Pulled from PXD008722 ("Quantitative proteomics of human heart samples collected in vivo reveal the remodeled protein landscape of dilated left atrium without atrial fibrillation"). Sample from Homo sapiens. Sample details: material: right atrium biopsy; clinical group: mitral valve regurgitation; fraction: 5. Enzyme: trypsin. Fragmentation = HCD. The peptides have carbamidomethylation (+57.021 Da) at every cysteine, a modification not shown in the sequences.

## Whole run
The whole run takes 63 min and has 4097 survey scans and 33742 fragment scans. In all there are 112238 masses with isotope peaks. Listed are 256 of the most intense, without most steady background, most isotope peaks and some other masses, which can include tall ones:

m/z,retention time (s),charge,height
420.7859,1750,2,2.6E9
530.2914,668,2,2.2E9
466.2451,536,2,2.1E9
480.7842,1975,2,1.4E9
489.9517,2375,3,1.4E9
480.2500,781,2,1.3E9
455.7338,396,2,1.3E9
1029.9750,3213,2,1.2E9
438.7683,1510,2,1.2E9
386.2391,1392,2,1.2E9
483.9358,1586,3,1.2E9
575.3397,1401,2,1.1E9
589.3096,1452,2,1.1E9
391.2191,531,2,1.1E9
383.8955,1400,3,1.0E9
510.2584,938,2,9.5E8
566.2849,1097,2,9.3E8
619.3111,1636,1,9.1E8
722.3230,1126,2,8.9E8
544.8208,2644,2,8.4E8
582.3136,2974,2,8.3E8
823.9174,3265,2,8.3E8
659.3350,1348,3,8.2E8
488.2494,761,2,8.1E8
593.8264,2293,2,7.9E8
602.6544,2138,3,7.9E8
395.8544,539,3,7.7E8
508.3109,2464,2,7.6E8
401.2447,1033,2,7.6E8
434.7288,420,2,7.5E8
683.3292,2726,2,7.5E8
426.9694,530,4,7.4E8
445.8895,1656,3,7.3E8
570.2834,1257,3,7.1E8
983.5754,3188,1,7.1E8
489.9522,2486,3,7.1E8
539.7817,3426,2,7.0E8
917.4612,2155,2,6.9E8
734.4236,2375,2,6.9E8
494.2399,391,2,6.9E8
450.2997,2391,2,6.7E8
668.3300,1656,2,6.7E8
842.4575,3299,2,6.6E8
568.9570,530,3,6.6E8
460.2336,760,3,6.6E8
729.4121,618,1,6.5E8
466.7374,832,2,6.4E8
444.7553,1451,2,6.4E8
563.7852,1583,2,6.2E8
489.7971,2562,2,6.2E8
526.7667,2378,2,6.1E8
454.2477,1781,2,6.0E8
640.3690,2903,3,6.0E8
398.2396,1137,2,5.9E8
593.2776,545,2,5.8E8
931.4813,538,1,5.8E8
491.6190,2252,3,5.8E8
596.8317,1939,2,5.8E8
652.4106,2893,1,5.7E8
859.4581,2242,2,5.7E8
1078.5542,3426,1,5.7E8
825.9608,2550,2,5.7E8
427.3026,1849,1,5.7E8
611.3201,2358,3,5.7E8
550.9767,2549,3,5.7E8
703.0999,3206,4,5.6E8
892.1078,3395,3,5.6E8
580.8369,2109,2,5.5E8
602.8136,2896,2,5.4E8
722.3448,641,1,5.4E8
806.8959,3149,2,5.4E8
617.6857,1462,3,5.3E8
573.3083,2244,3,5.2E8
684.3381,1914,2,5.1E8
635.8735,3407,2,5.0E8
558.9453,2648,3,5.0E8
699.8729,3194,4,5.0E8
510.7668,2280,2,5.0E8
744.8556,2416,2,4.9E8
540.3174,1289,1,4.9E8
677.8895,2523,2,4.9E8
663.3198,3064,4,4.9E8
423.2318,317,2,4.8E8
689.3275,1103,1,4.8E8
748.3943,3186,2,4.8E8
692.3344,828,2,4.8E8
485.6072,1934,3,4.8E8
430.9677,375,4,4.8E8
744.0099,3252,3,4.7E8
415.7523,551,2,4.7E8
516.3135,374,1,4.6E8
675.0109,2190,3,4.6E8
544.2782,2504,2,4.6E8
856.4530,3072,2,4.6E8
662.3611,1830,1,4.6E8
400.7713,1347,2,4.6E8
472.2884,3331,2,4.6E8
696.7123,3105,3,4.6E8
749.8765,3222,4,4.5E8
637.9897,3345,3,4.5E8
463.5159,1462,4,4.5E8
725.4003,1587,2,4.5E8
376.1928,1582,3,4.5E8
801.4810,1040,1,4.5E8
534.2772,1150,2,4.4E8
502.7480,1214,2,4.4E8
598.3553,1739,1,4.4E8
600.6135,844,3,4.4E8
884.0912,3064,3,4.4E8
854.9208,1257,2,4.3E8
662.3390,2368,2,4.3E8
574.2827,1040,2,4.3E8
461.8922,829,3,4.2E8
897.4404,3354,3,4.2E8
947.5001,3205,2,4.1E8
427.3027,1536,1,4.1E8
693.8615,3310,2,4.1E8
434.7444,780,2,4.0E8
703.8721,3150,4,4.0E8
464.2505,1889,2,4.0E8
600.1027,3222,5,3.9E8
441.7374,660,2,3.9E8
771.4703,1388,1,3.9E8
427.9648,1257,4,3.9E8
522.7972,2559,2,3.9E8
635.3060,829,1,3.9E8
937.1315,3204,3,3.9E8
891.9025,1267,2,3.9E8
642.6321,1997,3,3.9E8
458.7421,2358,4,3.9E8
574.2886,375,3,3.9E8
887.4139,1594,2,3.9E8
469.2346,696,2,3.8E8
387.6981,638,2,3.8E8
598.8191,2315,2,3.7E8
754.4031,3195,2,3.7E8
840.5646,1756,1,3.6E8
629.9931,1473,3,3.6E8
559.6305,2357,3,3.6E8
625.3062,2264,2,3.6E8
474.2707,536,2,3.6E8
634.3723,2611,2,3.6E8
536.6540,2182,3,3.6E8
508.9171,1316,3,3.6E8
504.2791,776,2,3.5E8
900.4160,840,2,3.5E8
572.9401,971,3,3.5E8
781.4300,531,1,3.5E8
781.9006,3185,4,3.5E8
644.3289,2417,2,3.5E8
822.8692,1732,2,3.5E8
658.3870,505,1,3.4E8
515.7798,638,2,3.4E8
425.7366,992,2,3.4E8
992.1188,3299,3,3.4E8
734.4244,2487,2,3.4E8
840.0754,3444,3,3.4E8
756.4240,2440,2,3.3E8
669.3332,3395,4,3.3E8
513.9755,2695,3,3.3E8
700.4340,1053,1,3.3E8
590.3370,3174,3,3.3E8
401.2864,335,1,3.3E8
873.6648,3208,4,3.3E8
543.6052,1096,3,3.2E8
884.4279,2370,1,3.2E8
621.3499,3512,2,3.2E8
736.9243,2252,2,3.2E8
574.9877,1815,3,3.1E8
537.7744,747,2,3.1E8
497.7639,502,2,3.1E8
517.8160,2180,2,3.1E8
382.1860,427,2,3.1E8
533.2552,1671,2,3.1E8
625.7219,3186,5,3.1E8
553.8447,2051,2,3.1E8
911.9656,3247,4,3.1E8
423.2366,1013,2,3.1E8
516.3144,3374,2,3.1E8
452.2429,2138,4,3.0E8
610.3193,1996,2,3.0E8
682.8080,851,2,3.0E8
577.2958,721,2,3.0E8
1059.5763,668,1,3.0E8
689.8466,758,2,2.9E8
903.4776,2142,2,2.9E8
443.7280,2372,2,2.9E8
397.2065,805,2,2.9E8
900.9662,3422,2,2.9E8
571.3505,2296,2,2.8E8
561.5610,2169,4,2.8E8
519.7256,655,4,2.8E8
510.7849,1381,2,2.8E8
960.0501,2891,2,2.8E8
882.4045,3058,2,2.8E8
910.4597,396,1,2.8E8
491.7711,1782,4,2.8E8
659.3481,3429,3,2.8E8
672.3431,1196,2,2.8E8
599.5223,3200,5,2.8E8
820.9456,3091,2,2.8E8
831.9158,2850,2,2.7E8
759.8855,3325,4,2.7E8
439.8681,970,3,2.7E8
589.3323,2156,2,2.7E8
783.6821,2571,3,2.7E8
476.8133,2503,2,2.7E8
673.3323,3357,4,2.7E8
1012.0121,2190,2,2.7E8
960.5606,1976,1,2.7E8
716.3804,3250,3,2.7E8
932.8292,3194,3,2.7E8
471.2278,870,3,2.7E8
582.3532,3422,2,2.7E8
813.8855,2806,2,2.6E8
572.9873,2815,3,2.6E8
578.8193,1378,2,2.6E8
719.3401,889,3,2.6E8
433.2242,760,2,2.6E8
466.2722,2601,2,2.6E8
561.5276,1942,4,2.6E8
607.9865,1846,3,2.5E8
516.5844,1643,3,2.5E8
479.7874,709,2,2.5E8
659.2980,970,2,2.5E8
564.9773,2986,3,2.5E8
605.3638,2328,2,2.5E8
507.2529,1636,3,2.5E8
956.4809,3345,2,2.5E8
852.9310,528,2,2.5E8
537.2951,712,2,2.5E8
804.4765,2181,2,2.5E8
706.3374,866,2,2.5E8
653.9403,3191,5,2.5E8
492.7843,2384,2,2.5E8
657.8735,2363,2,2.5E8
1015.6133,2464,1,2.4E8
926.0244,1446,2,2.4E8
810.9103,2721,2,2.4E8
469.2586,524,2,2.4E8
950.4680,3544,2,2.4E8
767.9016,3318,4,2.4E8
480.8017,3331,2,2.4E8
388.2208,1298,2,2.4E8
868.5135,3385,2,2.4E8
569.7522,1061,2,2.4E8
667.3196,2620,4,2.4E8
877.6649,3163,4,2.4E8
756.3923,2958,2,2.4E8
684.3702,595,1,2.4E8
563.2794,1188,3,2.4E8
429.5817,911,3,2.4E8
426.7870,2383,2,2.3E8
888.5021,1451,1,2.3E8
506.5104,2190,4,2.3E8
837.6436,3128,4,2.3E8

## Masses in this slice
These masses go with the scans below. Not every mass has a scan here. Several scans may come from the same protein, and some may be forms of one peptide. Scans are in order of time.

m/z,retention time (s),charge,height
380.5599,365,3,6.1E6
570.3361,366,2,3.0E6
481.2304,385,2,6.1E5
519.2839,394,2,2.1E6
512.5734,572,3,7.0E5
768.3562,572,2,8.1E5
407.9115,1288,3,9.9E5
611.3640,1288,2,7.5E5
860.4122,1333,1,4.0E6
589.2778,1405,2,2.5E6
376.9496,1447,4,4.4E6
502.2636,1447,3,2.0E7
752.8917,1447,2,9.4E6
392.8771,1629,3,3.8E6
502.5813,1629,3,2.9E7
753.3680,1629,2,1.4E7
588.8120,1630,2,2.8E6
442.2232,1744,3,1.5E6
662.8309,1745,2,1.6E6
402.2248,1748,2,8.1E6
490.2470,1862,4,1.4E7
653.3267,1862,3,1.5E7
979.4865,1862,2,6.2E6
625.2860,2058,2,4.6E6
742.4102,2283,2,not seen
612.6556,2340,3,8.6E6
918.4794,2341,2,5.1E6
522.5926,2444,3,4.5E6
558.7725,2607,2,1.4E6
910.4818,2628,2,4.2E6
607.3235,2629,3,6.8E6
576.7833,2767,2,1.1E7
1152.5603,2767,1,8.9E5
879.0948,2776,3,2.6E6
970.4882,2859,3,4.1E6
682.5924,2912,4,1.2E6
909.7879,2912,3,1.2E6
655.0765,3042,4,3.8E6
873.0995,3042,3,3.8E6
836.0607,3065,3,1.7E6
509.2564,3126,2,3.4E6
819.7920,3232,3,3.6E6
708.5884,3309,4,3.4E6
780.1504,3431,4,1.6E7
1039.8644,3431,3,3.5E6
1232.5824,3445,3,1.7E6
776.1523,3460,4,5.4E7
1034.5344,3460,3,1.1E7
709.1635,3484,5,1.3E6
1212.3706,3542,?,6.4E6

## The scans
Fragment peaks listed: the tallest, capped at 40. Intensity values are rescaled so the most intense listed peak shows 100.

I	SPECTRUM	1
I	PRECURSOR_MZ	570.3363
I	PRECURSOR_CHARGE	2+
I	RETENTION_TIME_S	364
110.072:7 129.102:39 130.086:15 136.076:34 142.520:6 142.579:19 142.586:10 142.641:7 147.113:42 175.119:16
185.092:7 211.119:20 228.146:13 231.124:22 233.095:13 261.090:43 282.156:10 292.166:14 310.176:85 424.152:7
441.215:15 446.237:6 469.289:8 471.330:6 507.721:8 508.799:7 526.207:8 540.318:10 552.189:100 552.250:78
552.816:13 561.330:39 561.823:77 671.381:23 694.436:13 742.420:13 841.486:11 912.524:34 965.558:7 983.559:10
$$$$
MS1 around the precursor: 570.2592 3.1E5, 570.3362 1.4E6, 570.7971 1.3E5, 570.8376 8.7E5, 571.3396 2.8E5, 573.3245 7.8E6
Fragment assignments:
precursor-NH3++	561.823
precursor-H2O++	561.330
y9	912.524
y6	671.381
b2-NH3	211.119
y1	175.119
b7	694.436
y7	742.420
b2	228.146
y8	841.486
b3-NH3	282.156
b5	469.289
b10	965.558
y4	446.237
Assignment: ARAVAPKPSSR
How sure: 99%

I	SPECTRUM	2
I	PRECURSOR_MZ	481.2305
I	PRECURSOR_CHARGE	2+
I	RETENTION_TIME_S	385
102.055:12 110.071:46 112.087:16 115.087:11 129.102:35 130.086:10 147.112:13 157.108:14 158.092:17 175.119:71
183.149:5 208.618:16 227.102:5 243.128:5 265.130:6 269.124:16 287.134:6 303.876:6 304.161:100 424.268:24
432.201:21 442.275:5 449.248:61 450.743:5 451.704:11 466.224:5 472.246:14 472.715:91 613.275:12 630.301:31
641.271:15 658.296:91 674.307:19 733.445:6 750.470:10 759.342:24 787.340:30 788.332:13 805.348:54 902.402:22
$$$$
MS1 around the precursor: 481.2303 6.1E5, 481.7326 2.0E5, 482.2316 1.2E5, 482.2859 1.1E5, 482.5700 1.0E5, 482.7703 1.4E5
Fragment assignments:
y2	304.161
precursor-NH3++	472.715
b6	658.296
y1	175.119
y7	805.348
a6	630.301
b7	787.340
a7	759.342
b4	432.201
y6	674.307
y1-NH3	158.092
immonium R-NH3	112.087
b6-NH3	641.271
y1-H2O	157.108
immonium E	102.055
y2-NH3	287.134
b5++	265.130
internal PE	227.102
Assignment: RMGSPEER
How sure: 99%

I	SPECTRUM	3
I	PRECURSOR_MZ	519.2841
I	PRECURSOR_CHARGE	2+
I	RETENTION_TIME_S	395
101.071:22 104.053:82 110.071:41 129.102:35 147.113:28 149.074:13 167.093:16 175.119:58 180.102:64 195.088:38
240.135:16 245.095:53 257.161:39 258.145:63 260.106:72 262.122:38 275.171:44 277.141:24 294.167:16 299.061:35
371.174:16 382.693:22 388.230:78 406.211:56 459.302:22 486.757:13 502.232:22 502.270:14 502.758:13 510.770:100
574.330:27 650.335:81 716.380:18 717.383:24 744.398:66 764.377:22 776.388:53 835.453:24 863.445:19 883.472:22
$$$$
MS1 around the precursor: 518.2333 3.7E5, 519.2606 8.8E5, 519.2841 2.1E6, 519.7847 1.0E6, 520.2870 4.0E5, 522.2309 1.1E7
Fragment assignments:
precursor-NH3++	510.770
b5	650.335
y3	388.230
y6	744.398
y1	175.119
immonium H	110.071
y2-NH3	257.161
b2-NH3	277.141
a7	835.453
b6++	382.693
immonium Q	101.071
b6	764.377
y7-NH3	883.472
b7	863.445
b2	294.167
Assignment: HRLQDNVR
How sure: 98%

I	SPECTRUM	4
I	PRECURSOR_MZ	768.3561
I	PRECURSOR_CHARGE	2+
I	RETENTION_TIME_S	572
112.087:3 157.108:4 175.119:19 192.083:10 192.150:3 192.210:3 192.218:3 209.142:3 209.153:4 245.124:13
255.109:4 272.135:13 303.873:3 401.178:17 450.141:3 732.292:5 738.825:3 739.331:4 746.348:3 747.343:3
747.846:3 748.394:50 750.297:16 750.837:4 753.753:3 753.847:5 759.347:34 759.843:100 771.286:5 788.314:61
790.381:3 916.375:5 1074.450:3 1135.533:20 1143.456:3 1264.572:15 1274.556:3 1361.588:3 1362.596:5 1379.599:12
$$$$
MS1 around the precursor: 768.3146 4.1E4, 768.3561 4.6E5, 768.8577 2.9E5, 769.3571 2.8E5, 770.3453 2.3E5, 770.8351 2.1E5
Fragment assignments:
precursor-NH3++	759.843
b7	788.314
y7	748.394
precursor-H2O++	759.347
y11	1135.533
y1	175.119
b3	401.178
y12	1264.572
b2	272.135
y2-NH3	245.124
y13	1379.599
b7-NH3	771.286
b8	916.375
y1-H2O	157.108
b2-NH3	255.109
b12	1274.556
b11-H2O	1143.456
b10	1074.450
b13	1361.588
immonium R-NH3	112.087
Assignment: RDEGSQDQTGSLSR
How sure: 99%

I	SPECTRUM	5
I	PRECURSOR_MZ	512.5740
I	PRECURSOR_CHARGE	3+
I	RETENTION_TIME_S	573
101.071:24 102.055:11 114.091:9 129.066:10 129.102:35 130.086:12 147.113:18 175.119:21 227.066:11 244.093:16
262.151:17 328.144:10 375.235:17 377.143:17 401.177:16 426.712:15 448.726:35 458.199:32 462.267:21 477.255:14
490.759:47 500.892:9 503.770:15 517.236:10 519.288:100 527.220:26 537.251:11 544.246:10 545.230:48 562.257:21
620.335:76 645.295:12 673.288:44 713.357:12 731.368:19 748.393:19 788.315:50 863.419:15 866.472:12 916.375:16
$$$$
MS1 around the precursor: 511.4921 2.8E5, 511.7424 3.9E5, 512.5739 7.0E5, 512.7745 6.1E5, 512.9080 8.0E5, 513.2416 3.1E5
Same neutral mass as scan 4, in a different charge state and at about the same time. Shared peaks include that scan's b3, b7, b8, y1 and y7.
Fragment assignments:
y5	519.288
y6	620.335
b7	788.315
b5	545.230
b6	673.288
b4	458.199
b5-H2O	527.220
immonium Q	101.071
y1	175.119
y4	462.267
y7-NH3	731.368
y7	748.393
y3	375.235
y2	262.151
internal QD	244.093
b3	401.177
b8	916.375
y8	863.419
a6	645.295
immonium E	102.055
b6-H2O++	328.144
a5	517.236
Assignment: RDEGSQDQTGSLSR
How sure: 99%

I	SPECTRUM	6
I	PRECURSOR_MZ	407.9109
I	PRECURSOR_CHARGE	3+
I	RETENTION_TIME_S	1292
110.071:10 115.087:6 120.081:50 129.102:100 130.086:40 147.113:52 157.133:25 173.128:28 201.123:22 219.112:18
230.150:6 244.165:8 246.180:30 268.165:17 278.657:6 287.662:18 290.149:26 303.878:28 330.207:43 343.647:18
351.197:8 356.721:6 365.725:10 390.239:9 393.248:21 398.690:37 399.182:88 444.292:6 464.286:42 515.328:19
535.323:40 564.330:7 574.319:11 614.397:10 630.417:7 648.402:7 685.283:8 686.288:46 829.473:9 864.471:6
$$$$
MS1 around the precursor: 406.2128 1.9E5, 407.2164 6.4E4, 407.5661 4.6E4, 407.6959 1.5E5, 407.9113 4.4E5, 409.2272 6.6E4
Fragment assignments:
y1-H2O	129.102
y1	147.113
immonium F	120.081
y4	464.286
y5	535.323
y1-NH3	130.086
y2	246.180
internal AAF	290.149
y3	393.248
b5++	287.662
y5++	268.165
b5	574.319
b8	829.473
y6	648.402
b5-H2O++	278.657
y8	864.471
b2	230.150
Assignment: TKKTDIAAFVK
How sure: 99%

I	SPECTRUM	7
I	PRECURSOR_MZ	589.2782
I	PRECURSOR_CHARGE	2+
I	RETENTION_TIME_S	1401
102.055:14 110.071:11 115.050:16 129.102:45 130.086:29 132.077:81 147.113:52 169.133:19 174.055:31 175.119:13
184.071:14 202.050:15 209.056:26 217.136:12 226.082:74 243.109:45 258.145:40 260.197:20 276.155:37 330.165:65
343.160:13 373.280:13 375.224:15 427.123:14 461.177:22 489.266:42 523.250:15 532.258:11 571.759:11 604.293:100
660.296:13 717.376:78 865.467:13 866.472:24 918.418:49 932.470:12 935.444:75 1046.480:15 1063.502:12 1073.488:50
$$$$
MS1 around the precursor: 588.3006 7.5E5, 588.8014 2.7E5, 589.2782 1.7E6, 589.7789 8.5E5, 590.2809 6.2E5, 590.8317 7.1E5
Fragment assignments:
y5	604.293
y6	717.376
y7	935.444
b2-NH3	226.082
y1	147.113
y7-NH3	918.418
b2	243.109
y1-H2O	129.102
y4	489.266
y2-H2O	258.145
y2	276.155
y1-NH3	130.086
b3	461.177
y8-NH3	1046.480
y8-H2O++	523.250
y3	375.224
immonium E	102.055
internal IDN	343.160
y8	1063.502
y8++	532.258
Assignment: NQW[Dioxidation]IDNVEK
How sure: 90%

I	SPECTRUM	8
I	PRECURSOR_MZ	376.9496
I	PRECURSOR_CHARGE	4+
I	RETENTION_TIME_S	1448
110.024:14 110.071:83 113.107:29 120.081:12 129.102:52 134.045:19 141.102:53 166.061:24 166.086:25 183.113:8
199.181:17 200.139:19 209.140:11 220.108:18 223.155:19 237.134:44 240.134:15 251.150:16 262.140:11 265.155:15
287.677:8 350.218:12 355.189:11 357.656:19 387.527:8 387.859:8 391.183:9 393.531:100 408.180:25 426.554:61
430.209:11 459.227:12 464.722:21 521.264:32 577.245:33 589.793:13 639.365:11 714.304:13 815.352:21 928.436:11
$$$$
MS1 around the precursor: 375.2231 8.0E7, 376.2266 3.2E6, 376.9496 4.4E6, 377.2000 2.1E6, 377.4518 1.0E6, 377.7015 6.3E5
Fragment assignments:
y10+++	393.531
immonium H	110.071
y11+++	426.554
internal VH	237.134
y5	577.245
y9++	521.264
y7++	408.180
y7	815.352
y8++	464.722
internal HI-CO	223.155
y6++	357.656
a2	200.139
y1	134.045
internal HI	251.150
y10++	589.793
y6	714.304
internal LVH	350.218
y2	262.140
internal VH-CO	209.140
y8	928.436
y3	391.183
Assignment: NLVHIITHGEEKD
How sure: 99%

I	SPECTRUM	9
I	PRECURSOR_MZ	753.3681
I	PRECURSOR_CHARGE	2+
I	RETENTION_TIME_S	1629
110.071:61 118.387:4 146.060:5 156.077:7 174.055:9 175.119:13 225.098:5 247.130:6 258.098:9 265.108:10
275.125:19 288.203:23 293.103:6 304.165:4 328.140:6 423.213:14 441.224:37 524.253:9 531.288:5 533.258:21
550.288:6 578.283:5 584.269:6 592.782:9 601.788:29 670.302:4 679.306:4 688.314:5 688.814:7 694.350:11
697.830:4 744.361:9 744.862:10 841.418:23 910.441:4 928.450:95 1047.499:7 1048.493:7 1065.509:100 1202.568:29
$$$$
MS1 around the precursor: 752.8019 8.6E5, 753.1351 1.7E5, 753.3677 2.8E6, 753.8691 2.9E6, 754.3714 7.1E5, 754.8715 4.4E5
Fragment assignments:
y8	1065.509
y7	928.450
immonium H	110.071
b3	441.224
y9	1202.568
y9++	601.788
y2	288.203
y6	841.418
y8++	533.258
internal HH	275.125
b3-H2O	423.213
y1	175.119
y5	694.350
precursor-H2O++ iso1	744.862
y9-H2O++	592.782
y8-H2O++	524.253
precursor-H2O++	744.361
y8-H2O iso1	1048.493
y10-NH3++ iso1	688.814
y8-H2O	1047.499
internal W[Trp->Kynurenin]H	328.140
internal HH-CO	247.130
a4	550.288
y10-NH3++	688.314
y4	531.288
internal HS	225.098
b4	578.283
b2	304.165
y7-H2O	910.441
Assignment: IW[Trp->Kynurenin]HHSFYNELR
How sure: 90%

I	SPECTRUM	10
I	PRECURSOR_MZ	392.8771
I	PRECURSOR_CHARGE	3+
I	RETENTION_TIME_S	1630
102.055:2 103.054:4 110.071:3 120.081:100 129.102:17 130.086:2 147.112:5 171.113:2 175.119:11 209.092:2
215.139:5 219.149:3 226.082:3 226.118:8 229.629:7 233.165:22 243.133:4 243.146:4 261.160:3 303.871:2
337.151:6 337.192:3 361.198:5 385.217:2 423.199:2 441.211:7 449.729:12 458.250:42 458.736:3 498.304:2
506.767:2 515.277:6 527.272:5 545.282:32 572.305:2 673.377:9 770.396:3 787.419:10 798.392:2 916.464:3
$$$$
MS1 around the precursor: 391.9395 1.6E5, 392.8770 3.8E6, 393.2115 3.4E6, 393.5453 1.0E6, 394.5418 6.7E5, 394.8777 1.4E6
Fragment assignments:
immonium F	120.081
y3	458.250
y4	545.282
a2	233.165
y7-H2O++	449.729
y1	175.119
y6	787.419
y5	673.377
y3++	229.629
y8++	515.277
internal LE-CO	215.139
y4-H2O	527.272
y2	361.198
internal LE	243.133
b2-H2O	243.146
b2	261.160
y5++	337.192
y7	916.464
y7++	458.736
y6-NH3	770.396
immonium E	102.055
y8-NH3++	506.767
Assignment: FLENKSPWR
How sure: 99%

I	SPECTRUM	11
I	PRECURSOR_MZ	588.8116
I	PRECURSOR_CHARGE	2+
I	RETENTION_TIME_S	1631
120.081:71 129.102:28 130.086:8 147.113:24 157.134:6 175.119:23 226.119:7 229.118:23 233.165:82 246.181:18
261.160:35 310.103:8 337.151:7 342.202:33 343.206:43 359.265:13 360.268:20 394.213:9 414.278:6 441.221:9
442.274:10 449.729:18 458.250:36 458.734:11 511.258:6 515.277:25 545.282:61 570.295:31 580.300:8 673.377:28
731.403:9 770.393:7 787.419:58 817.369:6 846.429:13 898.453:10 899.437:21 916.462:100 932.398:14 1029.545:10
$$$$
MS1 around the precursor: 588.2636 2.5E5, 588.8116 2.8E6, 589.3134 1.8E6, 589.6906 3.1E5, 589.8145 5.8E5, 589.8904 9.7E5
The same neutral mass as scan 10, at another charge and at about the same time. The peaks in common include scan 10's y1, y3, y4, y5, y6, y7, y7++ and y8++.
Fragment assignments:
y7	916.462
a2	233.165
immonium F	120.081
y4	545.282
y6	787.419
y3	458.250
b2	261.160
y5	673.377
y8++	515.277
y1	175.119
y7-NH3	899.437
y7-H2O++	449.729
y7++	458.734
y7-H2O	898.453
y8	1029.545
y6++	394.213
y3-NH3	441.221
precursor-NH3++	580.300
y6-NH3	770.393
Assignment: FLENKSPWR
How sure: 99%

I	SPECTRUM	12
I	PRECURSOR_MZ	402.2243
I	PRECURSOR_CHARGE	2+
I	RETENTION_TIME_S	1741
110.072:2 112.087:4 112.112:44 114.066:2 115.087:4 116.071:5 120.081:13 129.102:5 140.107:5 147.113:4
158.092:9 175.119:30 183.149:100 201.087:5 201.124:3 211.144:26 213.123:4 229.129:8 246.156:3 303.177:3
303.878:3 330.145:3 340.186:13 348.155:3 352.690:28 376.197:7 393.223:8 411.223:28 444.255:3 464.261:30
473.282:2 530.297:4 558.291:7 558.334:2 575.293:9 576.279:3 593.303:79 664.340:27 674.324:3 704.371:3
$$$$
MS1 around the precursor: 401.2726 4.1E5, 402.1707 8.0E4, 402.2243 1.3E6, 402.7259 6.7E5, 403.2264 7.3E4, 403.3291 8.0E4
Fragment assignments:
a2	183.149
y5	593.303
y1	175.119
y4	464.261
b4	411.223
b2	211.144
immonium F	120.081
b3	340.186
y1-NH3	158.092
y5-H2O	575.293
y3	393.223
y3-NH3	376.197
internal EA	201.087
immonium R-NH3	112.087
y5-NH3	576.279
Assignment: LPEAAFR
How sure: 80%
Alternatives: LPEAFAR (prob. 5%)
Two adjacent residues could be the other way round.

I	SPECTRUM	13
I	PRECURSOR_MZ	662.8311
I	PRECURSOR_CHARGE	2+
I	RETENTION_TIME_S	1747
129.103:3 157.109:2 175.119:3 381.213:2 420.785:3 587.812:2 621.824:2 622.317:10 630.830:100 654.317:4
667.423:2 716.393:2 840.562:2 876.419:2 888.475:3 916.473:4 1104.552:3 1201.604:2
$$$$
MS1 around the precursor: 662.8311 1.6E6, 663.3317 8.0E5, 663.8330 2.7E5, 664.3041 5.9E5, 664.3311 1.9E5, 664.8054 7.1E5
Fragment assignments:
precursor-CH4SO++	630.830
precursor-NH3++	654.317
b8	916.473
y10-CH4SO	1104.552
y1	175.119
a8	888.475
y1-H2O	157.109
b6	716.393
Assignment: RMALLMAEM[Oxidation]SR
How sure: 90%

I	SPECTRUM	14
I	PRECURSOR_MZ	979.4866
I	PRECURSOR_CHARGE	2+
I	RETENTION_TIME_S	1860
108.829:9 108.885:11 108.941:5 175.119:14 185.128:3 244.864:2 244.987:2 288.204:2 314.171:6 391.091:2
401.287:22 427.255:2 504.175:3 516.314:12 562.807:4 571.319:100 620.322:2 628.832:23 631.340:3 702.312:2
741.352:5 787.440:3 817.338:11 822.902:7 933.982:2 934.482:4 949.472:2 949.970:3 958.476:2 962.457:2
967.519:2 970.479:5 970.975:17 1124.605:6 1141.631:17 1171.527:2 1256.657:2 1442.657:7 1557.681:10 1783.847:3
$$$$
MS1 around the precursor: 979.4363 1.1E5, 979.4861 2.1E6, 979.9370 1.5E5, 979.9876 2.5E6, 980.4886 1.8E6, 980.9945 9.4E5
Fragment assignments:
y9++	571.319
y10++	628.832
y3	401.287
y9	1141.631
precursor-NH3++	970.975
y1	175.119
y4	516.314
b7	817.338
b13	1557.681
y13++	822.902
b12	1442.657
b3	314.171
y9-NH3	1124.605
precursor-H2O++	970.479
internal PKERDD	741.352
y9-NH3++	562.807
y6	787.440
b15	1783.847
b2	185.128
internal LCDD	504.175
y5	631.340
internal CDD	391.091
b6	702.312
b10	1171.527
y2	288.204
b4	427.255
y10-NH3++	620.322
y10	1256.657
Assignment: IAELCDDPKERDDILR
How sure: 99%

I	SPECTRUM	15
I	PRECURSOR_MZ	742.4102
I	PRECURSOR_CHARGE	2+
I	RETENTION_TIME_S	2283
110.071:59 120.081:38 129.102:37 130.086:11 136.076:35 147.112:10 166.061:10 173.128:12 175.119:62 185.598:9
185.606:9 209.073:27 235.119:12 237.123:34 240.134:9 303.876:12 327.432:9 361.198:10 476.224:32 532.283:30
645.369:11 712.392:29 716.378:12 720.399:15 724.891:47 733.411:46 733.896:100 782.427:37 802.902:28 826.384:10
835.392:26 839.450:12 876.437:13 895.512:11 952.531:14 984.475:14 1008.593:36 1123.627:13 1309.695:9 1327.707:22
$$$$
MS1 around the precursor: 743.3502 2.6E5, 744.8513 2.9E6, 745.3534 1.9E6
Fragment assignments:
precursor-NH3++	733.896
y1	175.119
immonium H	110.071
precursor-H2O++	733.411
immonium F	120.081
y7	782.427
y9	1008.593
b4	476.224
y5	532.283
b8	952.531
y10	1123.627
b7	839.450
y8	895.512
y6	645.369
b3	361.198
b12	1309.695
Assignment: GFRDLLHIGTQAR
How sure: 99%

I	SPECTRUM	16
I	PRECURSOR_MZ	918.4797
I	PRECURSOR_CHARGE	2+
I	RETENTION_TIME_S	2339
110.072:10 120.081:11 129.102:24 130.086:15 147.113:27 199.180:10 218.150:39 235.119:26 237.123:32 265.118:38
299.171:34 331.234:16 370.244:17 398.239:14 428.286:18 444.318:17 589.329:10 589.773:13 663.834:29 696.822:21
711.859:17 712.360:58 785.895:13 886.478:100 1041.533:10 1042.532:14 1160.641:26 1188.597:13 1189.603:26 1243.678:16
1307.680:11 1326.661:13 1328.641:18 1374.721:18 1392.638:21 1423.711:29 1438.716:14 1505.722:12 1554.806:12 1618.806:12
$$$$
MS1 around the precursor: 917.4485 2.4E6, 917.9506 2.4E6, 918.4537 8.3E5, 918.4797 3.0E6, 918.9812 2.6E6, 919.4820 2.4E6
Fragment assignments:
precursor-CH4SO++	886.478
y2	218.150
b3	299.171
y1	147.113
y10	1160.641
y1-H2O	129.102
b12++	696.822
b12	1392.638
y12-CH4SO	1374.721
b12-CH4SO	1328.641
y4	444.318
a4	370.244
y11-CH4SO	1243.678
y3	331.234
y1-NH3	130.086
b4	398.239
y12	1438.716
b13	1505.722
b14-CH4SO	1554.806
b14	1618.806
y11	1307.680
Assignment: LANVMM[Oxidation]GPYRQDLLAK
How sure: 98%

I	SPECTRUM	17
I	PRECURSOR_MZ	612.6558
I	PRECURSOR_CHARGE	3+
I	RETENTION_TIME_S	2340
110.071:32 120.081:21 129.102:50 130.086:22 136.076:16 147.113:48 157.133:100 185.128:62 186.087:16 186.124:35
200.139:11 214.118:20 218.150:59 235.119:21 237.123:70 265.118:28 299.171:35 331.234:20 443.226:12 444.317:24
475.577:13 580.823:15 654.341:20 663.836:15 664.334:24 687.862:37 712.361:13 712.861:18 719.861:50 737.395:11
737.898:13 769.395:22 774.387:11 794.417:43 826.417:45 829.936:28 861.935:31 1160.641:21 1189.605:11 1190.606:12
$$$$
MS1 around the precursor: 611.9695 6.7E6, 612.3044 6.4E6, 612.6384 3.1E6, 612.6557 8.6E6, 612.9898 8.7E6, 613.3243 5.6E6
The same neutral mass as scan 16, in a different charge state and at about the same time. The peaks in common include that scan's b3, y1, y2, y3, y4 and y10.
Fragment assignments:
a2	157.133
b2	185.128
y2	218.150
y1-H2O	129.102
y12++	719.861
y1	147.113
y14++	826.417
y14-CH4SO++	794.417
y12-CH4SO++	687.862
b3	299.171
internal NV-CO	186.124
y15++	861.935
y15-CH4SO++	829.936
y4	444.317
y13++	769.395
y1-NH3	130.086
y10	1160.641
y3	331.234
y11++	654.341
internal NV	214.118
immonium Y	136.076
internal AN	186.087
y10++	580.823
y13-CH4SO++ iso1	737.898
y13-CH4SO++	737.395
y2-H2O	200.139
Assignment: LANVMM[Oxidation]GPYRQDLLAK
How sure: 95%

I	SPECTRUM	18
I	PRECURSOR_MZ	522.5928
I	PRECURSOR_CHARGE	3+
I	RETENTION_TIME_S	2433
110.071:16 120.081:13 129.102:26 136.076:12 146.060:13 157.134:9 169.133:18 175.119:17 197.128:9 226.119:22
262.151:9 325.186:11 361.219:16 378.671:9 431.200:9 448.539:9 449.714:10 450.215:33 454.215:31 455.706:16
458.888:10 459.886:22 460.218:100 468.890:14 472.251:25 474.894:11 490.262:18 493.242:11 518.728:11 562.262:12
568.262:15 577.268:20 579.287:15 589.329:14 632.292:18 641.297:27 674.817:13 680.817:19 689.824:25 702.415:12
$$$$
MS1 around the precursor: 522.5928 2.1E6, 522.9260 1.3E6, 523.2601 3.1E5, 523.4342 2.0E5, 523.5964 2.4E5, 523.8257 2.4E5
Fragment assignments: none
Assignment: unknown

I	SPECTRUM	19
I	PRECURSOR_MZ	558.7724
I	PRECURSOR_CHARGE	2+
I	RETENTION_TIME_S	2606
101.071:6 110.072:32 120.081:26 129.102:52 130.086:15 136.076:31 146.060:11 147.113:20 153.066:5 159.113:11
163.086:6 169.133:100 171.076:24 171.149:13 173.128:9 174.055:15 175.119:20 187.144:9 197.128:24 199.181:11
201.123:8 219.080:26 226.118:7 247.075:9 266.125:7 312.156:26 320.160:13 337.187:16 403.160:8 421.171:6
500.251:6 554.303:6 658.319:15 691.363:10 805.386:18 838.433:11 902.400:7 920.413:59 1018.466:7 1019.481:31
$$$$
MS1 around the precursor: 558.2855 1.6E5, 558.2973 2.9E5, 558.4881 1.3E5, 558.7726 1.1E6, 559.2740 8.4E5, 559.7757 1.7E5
Fragment assignments:
a2	169.133
y7	920.413
y1-H2O	129.102
y8	1019.481
immonium Y	136.076
b3	312.156
immonium F	120.081
b2	197.128
y1	147.113
y6	805.386
y2	337.187
y5	658.319
y1-NH3	130.086
y2-NH3	320.160
y7-H2O	902.400
y3	500.251
internal DFTG	421.171
Assignment: PVDFTGYW[Trp->Kynurenin]K
How sure: 90%

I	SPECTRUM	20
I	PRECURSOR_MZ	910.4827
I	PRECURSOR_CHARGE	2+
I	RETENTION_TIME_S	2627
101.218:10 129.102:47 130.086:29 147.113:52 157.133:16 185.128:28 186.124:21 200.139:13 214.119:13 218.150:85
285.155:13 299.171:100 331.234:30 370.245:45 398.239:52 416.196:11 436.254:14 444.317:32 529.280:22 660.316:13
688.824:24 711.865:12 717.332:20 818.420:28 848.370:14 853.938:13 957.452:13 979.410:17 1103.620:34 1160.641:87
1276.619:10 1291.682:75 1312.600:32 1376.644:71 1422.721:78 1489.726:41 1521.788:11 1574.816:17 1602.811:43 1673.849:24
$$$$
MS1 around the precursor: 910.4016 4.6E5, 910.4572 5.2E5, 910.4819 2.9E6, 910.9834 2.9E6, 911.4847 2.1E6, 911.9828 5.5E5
Against scan 16, the neutral mass is about 15.99 Da lighter. Recurring here: that scan's b3, b4, y1, y2, y3, y4 and y10. Moved by the same mass, divided by the ion's charge: that scan's b12 to 1376.644, b12++ to 688.824, b13 to 1489.726, b14 to 1602.811, y11 to 1291.682.
Fragment assignments:
b3	299.171
y10	1160.641
y2	218.150
y12	1422.721
y11	1291.682
b12	1376.644
y1	147.113
b4	398.239
y1-H2O	129.102
a4	370.245
b14	1602.811
b13	1489.726
y9	1103.620
y4	444.317
y3	331.234
y1-NH3	130.086
y14++	818.420
b2	185.128
b12++	688.824
b15	1673.849
b5	529.280
internal NV-CO	186.124
a14	1574.816
a2	157.133
b6	660.316
internal ANV	285.155
y2-H2O	200.139
internal NV	214.119
y15++	853.938
y12++	711.865
y13	1521.788
internal ANVM	416.196
Assignment: LANVMMGPYRQDLLAK
How sure: 99%

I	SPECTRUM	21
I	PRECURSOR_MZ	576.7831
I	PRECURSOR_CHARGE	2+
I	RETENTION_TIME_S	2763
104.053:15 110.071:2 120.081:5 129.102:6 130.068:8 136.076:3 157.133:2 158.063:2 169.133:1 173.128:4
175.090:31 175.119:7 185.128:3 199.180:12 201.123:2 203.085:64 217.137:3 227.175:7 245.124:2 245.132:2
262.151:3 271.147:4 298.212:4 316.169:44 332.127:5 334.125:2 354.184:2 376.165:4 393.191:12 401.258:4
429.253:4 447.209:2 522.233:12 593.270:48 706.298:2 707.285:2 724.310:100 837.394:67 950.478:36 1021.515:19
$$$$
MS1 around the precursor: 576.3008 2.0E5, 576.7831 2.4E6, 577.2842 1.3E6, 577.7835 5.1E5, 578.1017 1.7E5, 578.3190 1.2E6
Fragment assignments:
y6	724.310
y7	837.394
b2	203.085
y5	593.270
b3	316.169
y8	950.478
a2	175.090
y9	1021.515
immonium M	104.053
internal LL-CO	199.180
y4	522.233
y3	393.191
internal LL	227.175
y1	175.119
internal MAE	332.127
internal ALL	298.212
a4	401.258
b4	429.253
y3-NH3	376.165
y2	262.151
internal AL	185.128
internal LM-CO	217.137
y6-NH3	707.285
y2-NH3	245.124
internal AL-CO	157.133
y6-H2O	706.298
internal LM	245.132
Assignment: MALLMAEMSR
How sure: 99%

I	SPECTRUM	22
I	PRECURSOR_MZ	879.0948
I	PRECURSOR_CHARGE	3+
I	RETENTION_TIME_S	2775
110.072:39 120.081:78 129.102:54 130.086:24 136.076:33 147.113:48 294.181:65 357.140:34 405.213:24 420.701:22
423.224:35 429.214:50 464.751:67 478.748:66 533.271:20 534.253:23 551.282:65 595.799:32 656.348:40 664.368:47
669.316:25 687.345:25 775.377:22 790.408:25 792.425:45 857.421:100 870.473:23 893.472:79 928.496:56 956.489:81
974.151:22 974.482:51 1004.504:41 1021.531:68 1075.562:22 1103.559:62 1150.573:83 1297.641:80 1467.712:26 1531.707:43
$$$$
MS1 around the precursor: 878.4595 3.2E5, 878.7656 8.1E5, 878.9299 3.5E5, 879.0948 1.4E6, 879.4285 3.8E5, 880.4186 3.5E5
Fragment assignments:
b9	857.421
y9	1150.573
b10	956.489
y10	1297.641
y7	893.472
immonium F	120.081
y8	1021.531
b10++	478.748
y4	551.282
y2	294.181
b11	1103.559
a10	928.496
y1-H2O	129.102
b9++	429.214
y1	147.113
y5	664.368
y6	792.425
y12	1531.707
y8-NH3	1004.504
b7	656.348
y3	423.224
b12++	595.799
y12-CH4SO	1467.712
b13++	669.316
y3-H2O	405.213
y1-NH3	130.086
y4-NH3	534.253
a11	1075.562
b9-NH3++	420.701
y4-H2O	533.271
Assignment: KRAGGAN[Deamidated]SNVFSM[Oxidation]FEQTQIQEFK as its M+1 isotope
How sure: 85%
Alternatives: KRAGGANSN[Deamidated]VFSM[Oxidation]FEQTQIQEFK as its M+1 isotope (prob. 5%)

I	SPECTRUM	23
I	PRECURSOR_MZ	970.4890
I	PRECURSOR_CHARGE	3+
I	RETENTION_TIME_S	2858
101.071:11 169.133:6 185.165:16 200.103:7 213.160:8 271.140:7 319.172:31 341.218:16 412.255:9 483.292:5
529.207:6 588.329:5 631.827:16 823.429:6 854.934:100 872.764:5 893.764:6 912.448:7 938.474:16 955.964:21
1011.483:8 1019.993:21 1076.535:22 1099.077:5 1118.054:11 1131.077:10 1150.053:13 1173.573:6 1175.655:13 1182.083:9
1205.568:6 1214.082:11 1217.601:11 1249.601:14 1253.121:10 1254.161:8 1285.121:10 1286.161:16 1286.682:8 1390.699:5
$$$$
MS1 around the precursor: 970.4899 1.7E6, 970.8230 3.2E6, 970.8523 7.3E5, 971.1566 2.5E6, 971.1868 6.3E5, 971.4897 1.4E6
Fragment assignments:
y15++	854.934
y3	319.172
y19++	1076.535
y17++	955.964
y18++	1019.993
b3	341.218
y11++	631.827
a2	185.165
y22++	1249.601
y20++	1150.053
y22-CH4SO++	1217.601
immonium Q	101.071
y21++	1214.082
y20-CH4SO++	1118.054
y23++	1285.121
y23-CH4SO++	1253.121
b21++	1182.083
b4	412.255
b2	213.160
y18-NH3++	1011.483
internal QA	200.103
y16++	912.448
internal QAA	271.140
y7	823.429
y21-NH3++	1205.568
b21-NH3++	1173.573
b5	483.292
Assignment: LVQAAQM[Oxidation]LQSDPYSVPARDYLIDGSR
How sure: 99%

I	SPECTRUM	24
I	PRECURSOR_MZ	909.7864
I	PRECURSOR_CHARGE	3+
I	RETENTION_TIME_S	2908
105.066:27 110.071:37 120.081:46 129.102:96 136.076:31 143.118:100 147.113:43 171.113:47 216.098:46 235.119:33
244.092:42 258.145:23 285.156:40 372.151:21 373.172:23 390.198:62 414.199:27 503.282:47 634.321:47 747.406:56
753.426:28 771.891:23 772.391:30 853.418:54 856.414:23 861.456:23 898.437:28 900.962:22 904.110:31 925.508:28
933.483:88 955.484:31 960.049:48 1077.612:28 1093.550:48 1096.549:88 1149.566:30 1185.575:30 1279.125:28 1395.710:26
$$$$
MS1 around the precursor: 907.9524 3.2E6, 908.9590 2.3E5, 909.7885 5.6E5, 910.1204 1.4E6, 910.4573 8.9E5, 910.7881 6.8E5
Fragment assignments:
a2	143.118
y1-H2O	129.102
y8	1096.549
y7	933.483
y3	390.198
y6	747.406
y18++	1093.550
y4	503.282
b2	171.113
y5	634.321
immonium F	120.081
internal NE-CO	216.098
y1	147.113
internal NE	244.092
b3	285.156
precursor-NH3+++	904.110
immonium Y	136.076
b9	955.484
y12++ iso1	772.391
b11	1185.575
y21++	1279.125
b4	414.199
y11	1395.710
y12++	771.891
y3-NH3	373.172
y2-H2O	258.145
b8	856.414
internal NEQ	372.151
Assignment: AVNEQGKEVTEFGNKYWLMLNEK
How sure: 99%

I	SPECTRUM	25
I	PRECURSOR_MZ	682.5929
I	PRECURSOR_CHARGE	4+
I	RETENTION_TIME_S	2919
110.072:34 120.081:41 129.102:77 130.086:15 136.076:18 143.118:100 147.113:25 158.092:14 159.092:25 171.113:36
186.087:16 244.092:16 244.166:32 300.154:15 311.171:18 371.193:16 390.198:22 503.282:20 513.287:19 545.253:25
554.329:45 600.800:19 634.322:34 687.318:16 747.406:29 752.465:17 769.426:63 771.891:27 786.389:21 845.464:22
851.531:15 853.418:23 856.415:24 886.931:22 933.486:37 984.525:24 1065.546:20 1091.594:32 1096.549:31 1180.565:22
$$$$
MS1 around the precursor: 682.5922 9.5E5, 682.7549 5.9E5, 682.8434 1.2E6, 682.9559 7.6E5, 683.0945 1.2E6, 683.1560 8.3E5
Same neutral mass as scan 24, at another charge and at about the same time. The peaks in common include scan 24's y1, y3, y4, y5, y6, y7, y8 and y12++.
Fragment assignments:
a2	143.118
y1-H2O	129.102
immonium F	120.081
y7	933.486
b2	171.113
y5	634.322
y8	1096.549
y6	747.406
y12++	771.891
y1	147.113
immonium W	159.092
b8	856.415
y3	390.198
y14++	886.931
y4	503.282
immonium Y	136.076
internal NE	244.092
internal QG	186.087
y1-NH3	130.086
internal QG-CO	158.092
Assignment: AVNEQGKEVTEFGNKYWLMLNEK
How sure: 99%

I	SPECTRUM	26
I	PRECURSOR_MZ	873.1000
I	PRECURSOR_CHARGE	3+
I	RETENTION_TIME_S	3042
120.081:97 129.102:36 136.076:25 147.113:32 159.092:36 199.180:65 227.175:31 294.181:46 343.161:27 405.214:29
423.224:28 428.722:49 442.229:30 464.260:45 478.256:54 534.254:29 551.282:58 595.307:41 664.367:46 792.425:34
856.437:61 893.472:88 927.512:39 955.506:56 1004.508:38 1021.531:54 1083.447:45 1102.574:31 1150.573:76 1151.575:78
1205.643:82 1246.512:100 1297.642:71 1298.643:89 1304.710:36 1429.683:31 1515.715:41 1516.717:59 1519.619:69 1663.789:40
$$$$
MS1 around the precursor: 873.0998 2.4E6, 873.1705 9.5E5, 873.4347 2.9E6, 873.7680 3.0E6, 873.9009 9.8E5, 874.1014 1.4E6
Fragment assignments:
immonium F	120.081
y10 iso1	1298.643
y7	893.472
y9 iso1	1151.575
y9	1150.573
y10	1297.642
b9	856.437
y12 iso1	1516.717
y4	551.282
b10	955.506
y8	1021.531
b10++	478.256
b9++	428.722
y5	664.367
y2	294.181
b12++	595.307
y12	1515.715
a10	927.512
y8-NH3	1004.508
y1-H2O	129.102
y6	792.425
y1	147.113
b11	1102.574
y3-H2O	405.214
y4-NH3	534.254
y3	423.224
Assignment: KRAGGANSNVFSMFEQTQIQEFK
How sure: 99%

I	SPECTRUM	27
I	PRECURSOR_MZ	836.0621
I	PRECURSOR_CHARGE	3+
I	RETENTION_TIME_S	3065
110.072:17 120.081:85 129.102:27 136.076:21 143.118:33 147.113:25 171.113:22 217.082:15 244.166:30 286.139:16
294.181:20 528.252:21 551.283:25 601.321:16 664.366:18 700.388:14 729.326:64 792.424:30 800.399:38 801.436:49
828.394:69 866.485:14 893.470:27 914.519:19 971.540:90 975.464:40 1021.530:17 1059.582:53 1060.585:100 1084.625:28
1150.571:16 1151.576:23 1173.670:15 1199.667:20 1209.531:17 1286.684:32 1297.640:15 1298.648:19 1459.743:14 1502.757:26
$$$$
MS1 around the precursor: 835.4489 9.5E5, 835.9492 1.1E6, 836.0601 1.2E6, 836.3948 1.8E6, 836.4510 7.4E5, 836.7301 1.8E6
Relative to scan 26, the neutral mass is about 111.11 Da lighter. Shared peaks include scan 26's y2, y4, y5, y6, y7, y8, y9 and y10.
Fragment assignments:
immonium F	120.081
b9	828.394
b8	729.326
b10	975.464
a9	800.399
y6	792.424
y1-H2O	129.102
y7	893.470
y4	551.283
y1	147.113
b6	528.252
y2	294.181
y10 iso1	1298.648
y5	664.366
y8	1021.530
b12	1209.531
y9	1150.571
y10	1297.640
Assignment: RAGGAN[Deamidated]SNVFSM[Oxidation]FEQTQIQEFK
How sure: 85%
Alternatives: RAGGANSN[Deamidated]VFSM[Oxidation]FEQTQIQEFK (prob. 5%)
The doubt is over which residue is modified.

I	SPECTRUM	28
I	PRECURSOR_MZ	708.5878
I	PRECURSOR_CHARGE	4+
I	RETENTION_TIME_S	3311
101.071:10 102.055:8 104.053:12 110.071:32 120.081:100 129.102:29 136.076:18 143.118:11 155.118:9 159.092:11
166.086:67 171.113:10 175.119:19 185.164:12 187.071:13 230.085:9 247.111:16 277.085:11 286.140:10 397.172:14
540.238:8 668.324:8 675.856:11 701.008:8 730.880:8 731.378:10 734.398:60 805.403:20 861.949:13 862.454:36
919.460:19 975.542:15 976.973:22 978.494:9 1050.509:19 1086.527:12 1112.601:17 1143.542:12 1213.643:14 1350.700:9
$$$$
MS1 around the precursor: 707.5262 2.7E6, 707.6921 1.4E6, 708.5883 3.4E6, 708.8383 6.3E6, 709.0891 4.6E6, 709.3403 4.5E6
Fragment assignments:
immonium F	120.081
y5	734.398
y6	862.454
immonium H	110.071
y15++	976.973
y12++	805.403
y1	175.119
y16++	1050.509
y14++	919.460
immonium Y	136.076
y8	1112.601
b2	247.111
y7	975.542
y9	1213.643
internal EG	187.071
y13++	861.949
immonium M	104.053
y18++	1143.542
immonium W	159.092
internal M[Oxidation]E	277.085
internal GL-CO	143.118
y10++	675.856
y11-NH3++	731.378
internal GLD	286.140
internal GL	171.113
immonium Q	101.071
y10	1350.700
immonium E	102.055
y11-H2O++	730.880
b7-CH4SO	668.324
Assignment: VM[Oxidation]EGLDAFDDLMQHTHIQPWYLR
How sure: 99%

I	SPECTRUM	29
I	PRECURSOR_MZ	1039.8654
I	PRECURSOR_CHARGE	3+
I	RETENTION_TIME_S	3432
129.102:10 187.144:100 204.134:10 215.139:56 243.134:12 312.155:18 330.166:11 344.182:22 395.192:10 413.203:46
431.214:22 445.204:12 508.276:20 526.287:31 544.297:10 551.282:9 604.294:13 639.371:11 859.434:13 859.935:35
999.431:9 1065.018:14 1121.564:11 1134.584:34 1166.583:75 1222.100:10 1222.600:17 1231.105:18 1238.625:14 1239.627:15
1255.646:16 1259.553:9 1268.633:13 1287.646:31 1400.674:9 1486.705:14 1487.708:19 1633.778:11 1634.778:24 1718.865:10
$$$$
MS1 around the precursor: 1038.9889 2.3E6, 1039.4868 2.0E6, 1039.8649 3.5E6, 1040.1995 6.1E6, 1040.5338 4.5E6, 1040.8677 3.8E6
Fragment assignments:
a2	187.144
y21++	1166.583
b2	215.139
b4-H2O	413.203
y21-CH4SO++	1134.584
y23++	1287.646
b5-H2O	526.287
b4	431.214
b3	344.182
y22++	1231.105
internal IES-H2O	312.155
y22-NH3++	1222.600
y23-CH4SO++	1255.646
y6	604.294
internal IE	243.134
internal IES	330.166
b6-H2O	639.371
y22-H2O++	1222.100
y2	204.134
y1-H2O	129.102
b5	544.297
y9	999.431
y11	1259.553
Assignment: TIESILEPVAQQISHLVIM[Oxidation]HEEGEVDGK
How sure: 90%

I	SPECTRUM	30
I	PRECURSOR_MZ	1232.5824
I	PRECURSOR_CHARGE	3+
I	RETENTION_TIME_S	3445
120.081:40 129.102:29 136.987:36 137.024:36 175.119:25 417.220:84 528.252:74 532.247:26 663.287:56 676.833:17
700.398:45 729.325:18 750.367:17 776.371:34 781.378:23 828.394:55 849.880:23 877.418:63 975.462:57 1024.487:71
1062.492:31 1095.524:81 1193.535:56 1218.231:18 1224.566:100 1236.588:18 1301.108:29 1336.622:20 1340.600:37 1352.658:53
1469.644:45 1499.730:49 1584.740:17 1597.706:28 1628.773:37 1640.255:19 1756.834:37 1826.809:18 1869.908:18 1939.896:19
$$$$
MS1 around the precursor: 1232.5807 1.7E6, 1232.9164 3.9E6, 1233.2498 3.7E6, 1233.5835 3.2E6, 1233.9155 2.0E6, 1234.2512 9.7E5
Relative to scan 27, the neutral mass is about 1189.56 Da heavier. Recurring here: scan 27's b6, b8, b9 and b10.
Fragment assignments:
y10	1224.566
y3	417.220
y9	1095.524
b6	528.252
y8	1024.487
y7	877.418
b10	975.462
y5	663.287
b12	1193.535
b9	828.394
y11	1352.658
y12	1499.730
b14	1469.644
immonium F	120.081
b13	1340.600
y14	1756.834
y13	1628.773
y6	776.371
b11	1062.492
b23++	1301.108
b15	1597.706
y4	532.247
y1	175.119
b16++	849.880
b24++	1336.622
b18	1939.896
b29++	1640.255
b17	1826.809
b8	729.325
y15	1869.908
b22++	1236.588
y26++	1584.740
y12++	750.367
y11++	676.833
Assignment: RAGGAN[Deamidated]SNVFSMFEQTQIQEFKEAFTIMDQNR
How sure: 95%

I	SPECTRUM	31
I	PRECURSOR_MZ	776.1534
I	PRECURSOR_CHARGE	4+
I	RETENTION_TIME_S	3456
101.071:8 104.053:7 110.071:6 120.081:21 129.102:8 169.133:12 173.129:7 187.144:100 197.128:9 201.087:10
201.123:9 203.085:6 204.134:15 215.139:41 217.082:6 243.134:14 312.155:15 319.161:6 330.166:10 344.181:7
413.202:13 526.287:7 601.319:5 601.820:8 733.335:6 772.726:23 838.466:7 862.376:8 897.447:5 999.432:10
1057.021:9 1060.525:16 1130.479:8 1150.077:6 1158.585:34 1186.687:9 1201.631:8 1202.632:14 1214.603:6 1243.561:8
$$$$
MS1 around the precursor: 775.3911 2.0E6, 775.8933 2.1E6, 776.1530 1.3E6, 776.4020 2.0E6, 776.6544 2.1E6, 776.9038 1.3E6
Compared with scan 29, the neutral mass is about 15.99 Da lighter. Shared peaks include that scan's b2, b3, y2 and y9. Moved by the same mass, divided by the ion's charge: that scan's y11 to 1243.561, y21++ to 1158.585.
Fragment assignments:
a2	187.144
b2	215.139
y21++	1158.585
y21+++	772.726
y19++	1060.525
y2	204.134
internal IES-H2O	312.155
internal IE	243.134
b4-H2O	413.202
internal IES	330.166
y9	999.432
internal SI	201.123
b2-H2O	197.128
immonium Q	101.071
y10	1130.479
y11	1243.561
y8	862.376
y1-H2O	129.102
internal SI-CO	173.129
b3	344.181
immonium M	104.053
b5-H2O	526.287
y7	733.335
internal ES	217.082
y22-NH3++	1214.603
immonium H	110.071
y3	319.161
y21-NH3++	1150.077
Assignment: TIESILEPVAQQISHLVIMHEEGEVDGK
How sure: 90%

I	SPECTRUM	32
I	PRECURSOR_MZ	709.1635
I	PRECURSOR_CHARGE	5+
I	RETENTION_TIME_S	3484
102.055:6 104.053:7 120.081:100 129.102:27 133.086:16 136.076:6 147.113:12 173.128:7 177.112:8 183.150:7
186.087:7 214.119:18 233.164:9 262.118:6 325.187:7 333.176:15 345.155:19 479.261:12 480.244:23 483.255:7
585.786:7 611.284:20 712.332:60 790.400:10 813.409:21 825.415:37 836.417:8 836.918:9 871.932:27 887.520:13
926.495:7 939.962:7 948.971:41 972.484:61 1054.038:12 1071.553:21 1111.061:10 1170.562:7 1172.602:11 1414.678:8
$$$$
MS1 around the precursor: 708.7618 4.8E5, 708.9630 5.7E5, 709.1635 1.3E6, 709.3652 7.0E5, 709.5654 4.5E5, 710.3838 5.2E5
Fragment assignments:
immonium F	120.081
y8	972.484
y6	712.332
b17++	948.971
y7	825.415
y1-H2O	129.102
b15++	871.932
y4	480.244
y9	1071.553
b7	813.409
y5	611.284
b2	214.119
y3	333.176
y1	147.113
b19++	1054.038
internal PGPIN	479.261
y10	1172.602
b20++	1111.061
b14++ iso1	836.918
b14++	836.417
b12	1414.678
internal PIN	325.187
b10++	585.786
b10	1170.562
immonium M	104.053
b8	926.495
b17-H2O++	939.962
internal NF	262.118
immonium E	102.055
Assignment: VNVKNEEIDEMIKEAPGPINFTVFLTMFGEK as its M+2 isotope
How sure: 99%

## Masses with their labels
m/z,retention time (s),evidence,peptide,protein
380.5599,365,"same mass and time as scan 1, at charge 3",ARAVAPKPSSR,NDUFS7
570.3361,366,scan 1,ARAVAPKPSSR,NDUFS7
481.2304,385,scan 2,RMGSPEER,RAB3GAP1
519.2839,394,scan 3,HRLQDNVR,PTGES2
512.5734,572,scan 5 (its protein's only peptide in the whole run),RDEGSQDQTGSLSR,ARHGEF17 (rests on one peptide)
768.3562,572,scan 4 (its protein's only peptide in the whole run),RDEGSQDQTGSLSR,ARHGEF17 (rests on one peptide)
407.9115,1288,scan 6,TKKTDIAAFVK,MAP2K3
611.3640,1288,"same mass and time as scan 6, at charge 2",TKKTDIAAFVK,MAP2K3
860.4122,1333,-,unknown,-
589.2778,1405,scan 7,NQW[Dioxidation]IDNVEK,VCL
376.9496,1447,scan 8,NLVHIITHGEEKD,MYL2
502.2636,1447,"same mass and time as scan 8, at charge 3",NLVHIITHGEEKD,MYL2
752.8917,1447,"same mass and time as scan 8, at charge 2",NLVHIITHGEEKD,MYL2
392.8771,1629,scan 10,FLENKSPWR,NDUFB6
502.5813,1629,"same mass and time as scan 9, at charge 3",IW[Trp->Kynurenin]HHSFYNELR,ACTA2 (or a close relative)
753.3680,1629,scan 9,IW[Trp->Kynurenin]HHSFYNELR,ACTA2 (or a close relative)
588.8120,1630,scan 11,FLENKSPWR,NDUFB6
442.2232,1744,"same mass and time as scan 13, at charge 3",RMALLMAEM[Oxidation]SR,VCL
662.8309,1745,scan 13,RMALLMAEM[Oxidation]SR,VCL
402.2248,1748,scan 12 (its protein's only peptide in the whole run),LPEAAFR (uncertain),"TASOR2, if the peptide is right (rests on one peptide)"
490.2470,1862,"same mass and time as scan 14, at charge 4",IAELCDDPKERDDILR,VCL
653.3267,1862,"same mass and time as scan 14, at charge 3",IAELCDDPKERDDILR,VCL
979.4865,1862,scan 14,IAELCDDPKERDDILR,VCL
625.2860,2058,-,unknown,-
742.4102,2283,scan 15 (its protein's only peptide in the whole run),GFRDLLHIGTQAR,OPLAH (rests on one peptide)
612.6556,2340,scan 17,LANVMM[Oxidation]GPYRQDLLAK,VCL
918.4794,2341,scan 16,LANVMM[Oxidation]GPYRQDLLAK,VCL
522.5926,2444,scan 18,unknown,-
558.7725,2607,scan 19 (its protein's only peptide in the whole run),PVDFTGYW[Trp->Kynurenin]K,RBP1 (rests on one peptide)
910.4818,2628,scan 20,LANVMMGPYRQDLLAK,VCL
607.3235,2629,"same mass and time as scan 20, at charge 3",LANVMMGPYRQDLLAK,VCL
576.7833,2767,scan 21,MALLMAEMSR,VCL
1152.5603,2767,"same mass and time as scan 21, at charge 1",MALLMAEMSR,VCL
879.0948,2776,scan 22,KRAGGAN[Deamidated]SNVFSM[Oxidation]FEQTQIQEFK as its M+1 isotope,MYL2
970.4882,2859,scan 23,LVQAAQM[Oxidation]LQSDPYSVPARDYLIDGSR,VCL
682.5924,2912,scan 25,AVNEQGKEVTEFGNKYWLMLNEK,PTGES2
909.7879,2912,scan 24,AVNEQGKEVTEFGNKYWLMLNEK,PTGES2
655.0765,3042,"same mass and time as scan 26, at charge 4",KRAGGANSNVFSMFEQTQIQEFK,MYL2
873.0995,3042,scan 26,KRAGGANSNVFSMFEQTQIQEFK,MYL2
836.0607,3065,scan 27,RAGGAN[Deamidated]SNVFSM[Oxidation]FEQTQIQEFK (site uncertain),MYL2
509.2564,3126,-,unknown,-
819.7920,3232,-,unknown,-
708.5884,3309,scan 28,VM[Oxidation]EGLDAFDDLMQHTHIQPWYLR,PTGES2
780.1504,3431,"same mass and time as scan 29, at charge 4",TIESILEPVAQQISHLVIM[Oxidation]HEEGEVDGK,VCL
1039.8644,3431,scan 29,TIESILEPVAQQISHLVIM[Oxidation]HEEGEVDGK,VCL
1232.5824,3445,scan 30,RAGGAN[Deamidated]SNVFSMFEQTQIQEFKEAFTIMDQNR,MYL2
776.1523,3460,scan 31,TIESILEPVAQQISHLVIMHEEGEVDGK,VCL
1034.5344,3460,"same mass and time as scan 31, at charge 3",TIESILEPVAQQISHLVIMHEEGEVDGK,VCL
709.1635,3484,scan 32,VNVKNEEIDEMIKEAPGPINFTVFLTMFGEK as its M+2 isotope,MYL2
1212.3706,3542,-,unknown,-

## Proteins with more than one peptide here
- Scans 3, 24, 25 and 28: 3 peptides of Prostaglandin E synthase 2 (PTGES2, Q9H7Z7). These scans cover residues 194-216, 297-304 and 343-365 of its 377 residues.
- Scans 7, 13, 14, 16, 17, 20, 21, 23, 29 and 31: 7 peptides of Vinculin (VCL, P18206). These scans cover residues 8-35, 88-113, 418-433, 529-544, 700-708 and 993-1003 of its 1134 residues.
- Scans 8, 22, 26, 27, 30 and 32: 5 peptides of Myosin regulatory light chain 2, ventricular/cardiac muscle isoform (MYL2, P10916). These scans cover residues 8-40, 59-89 and 154-166 of its 166 residues.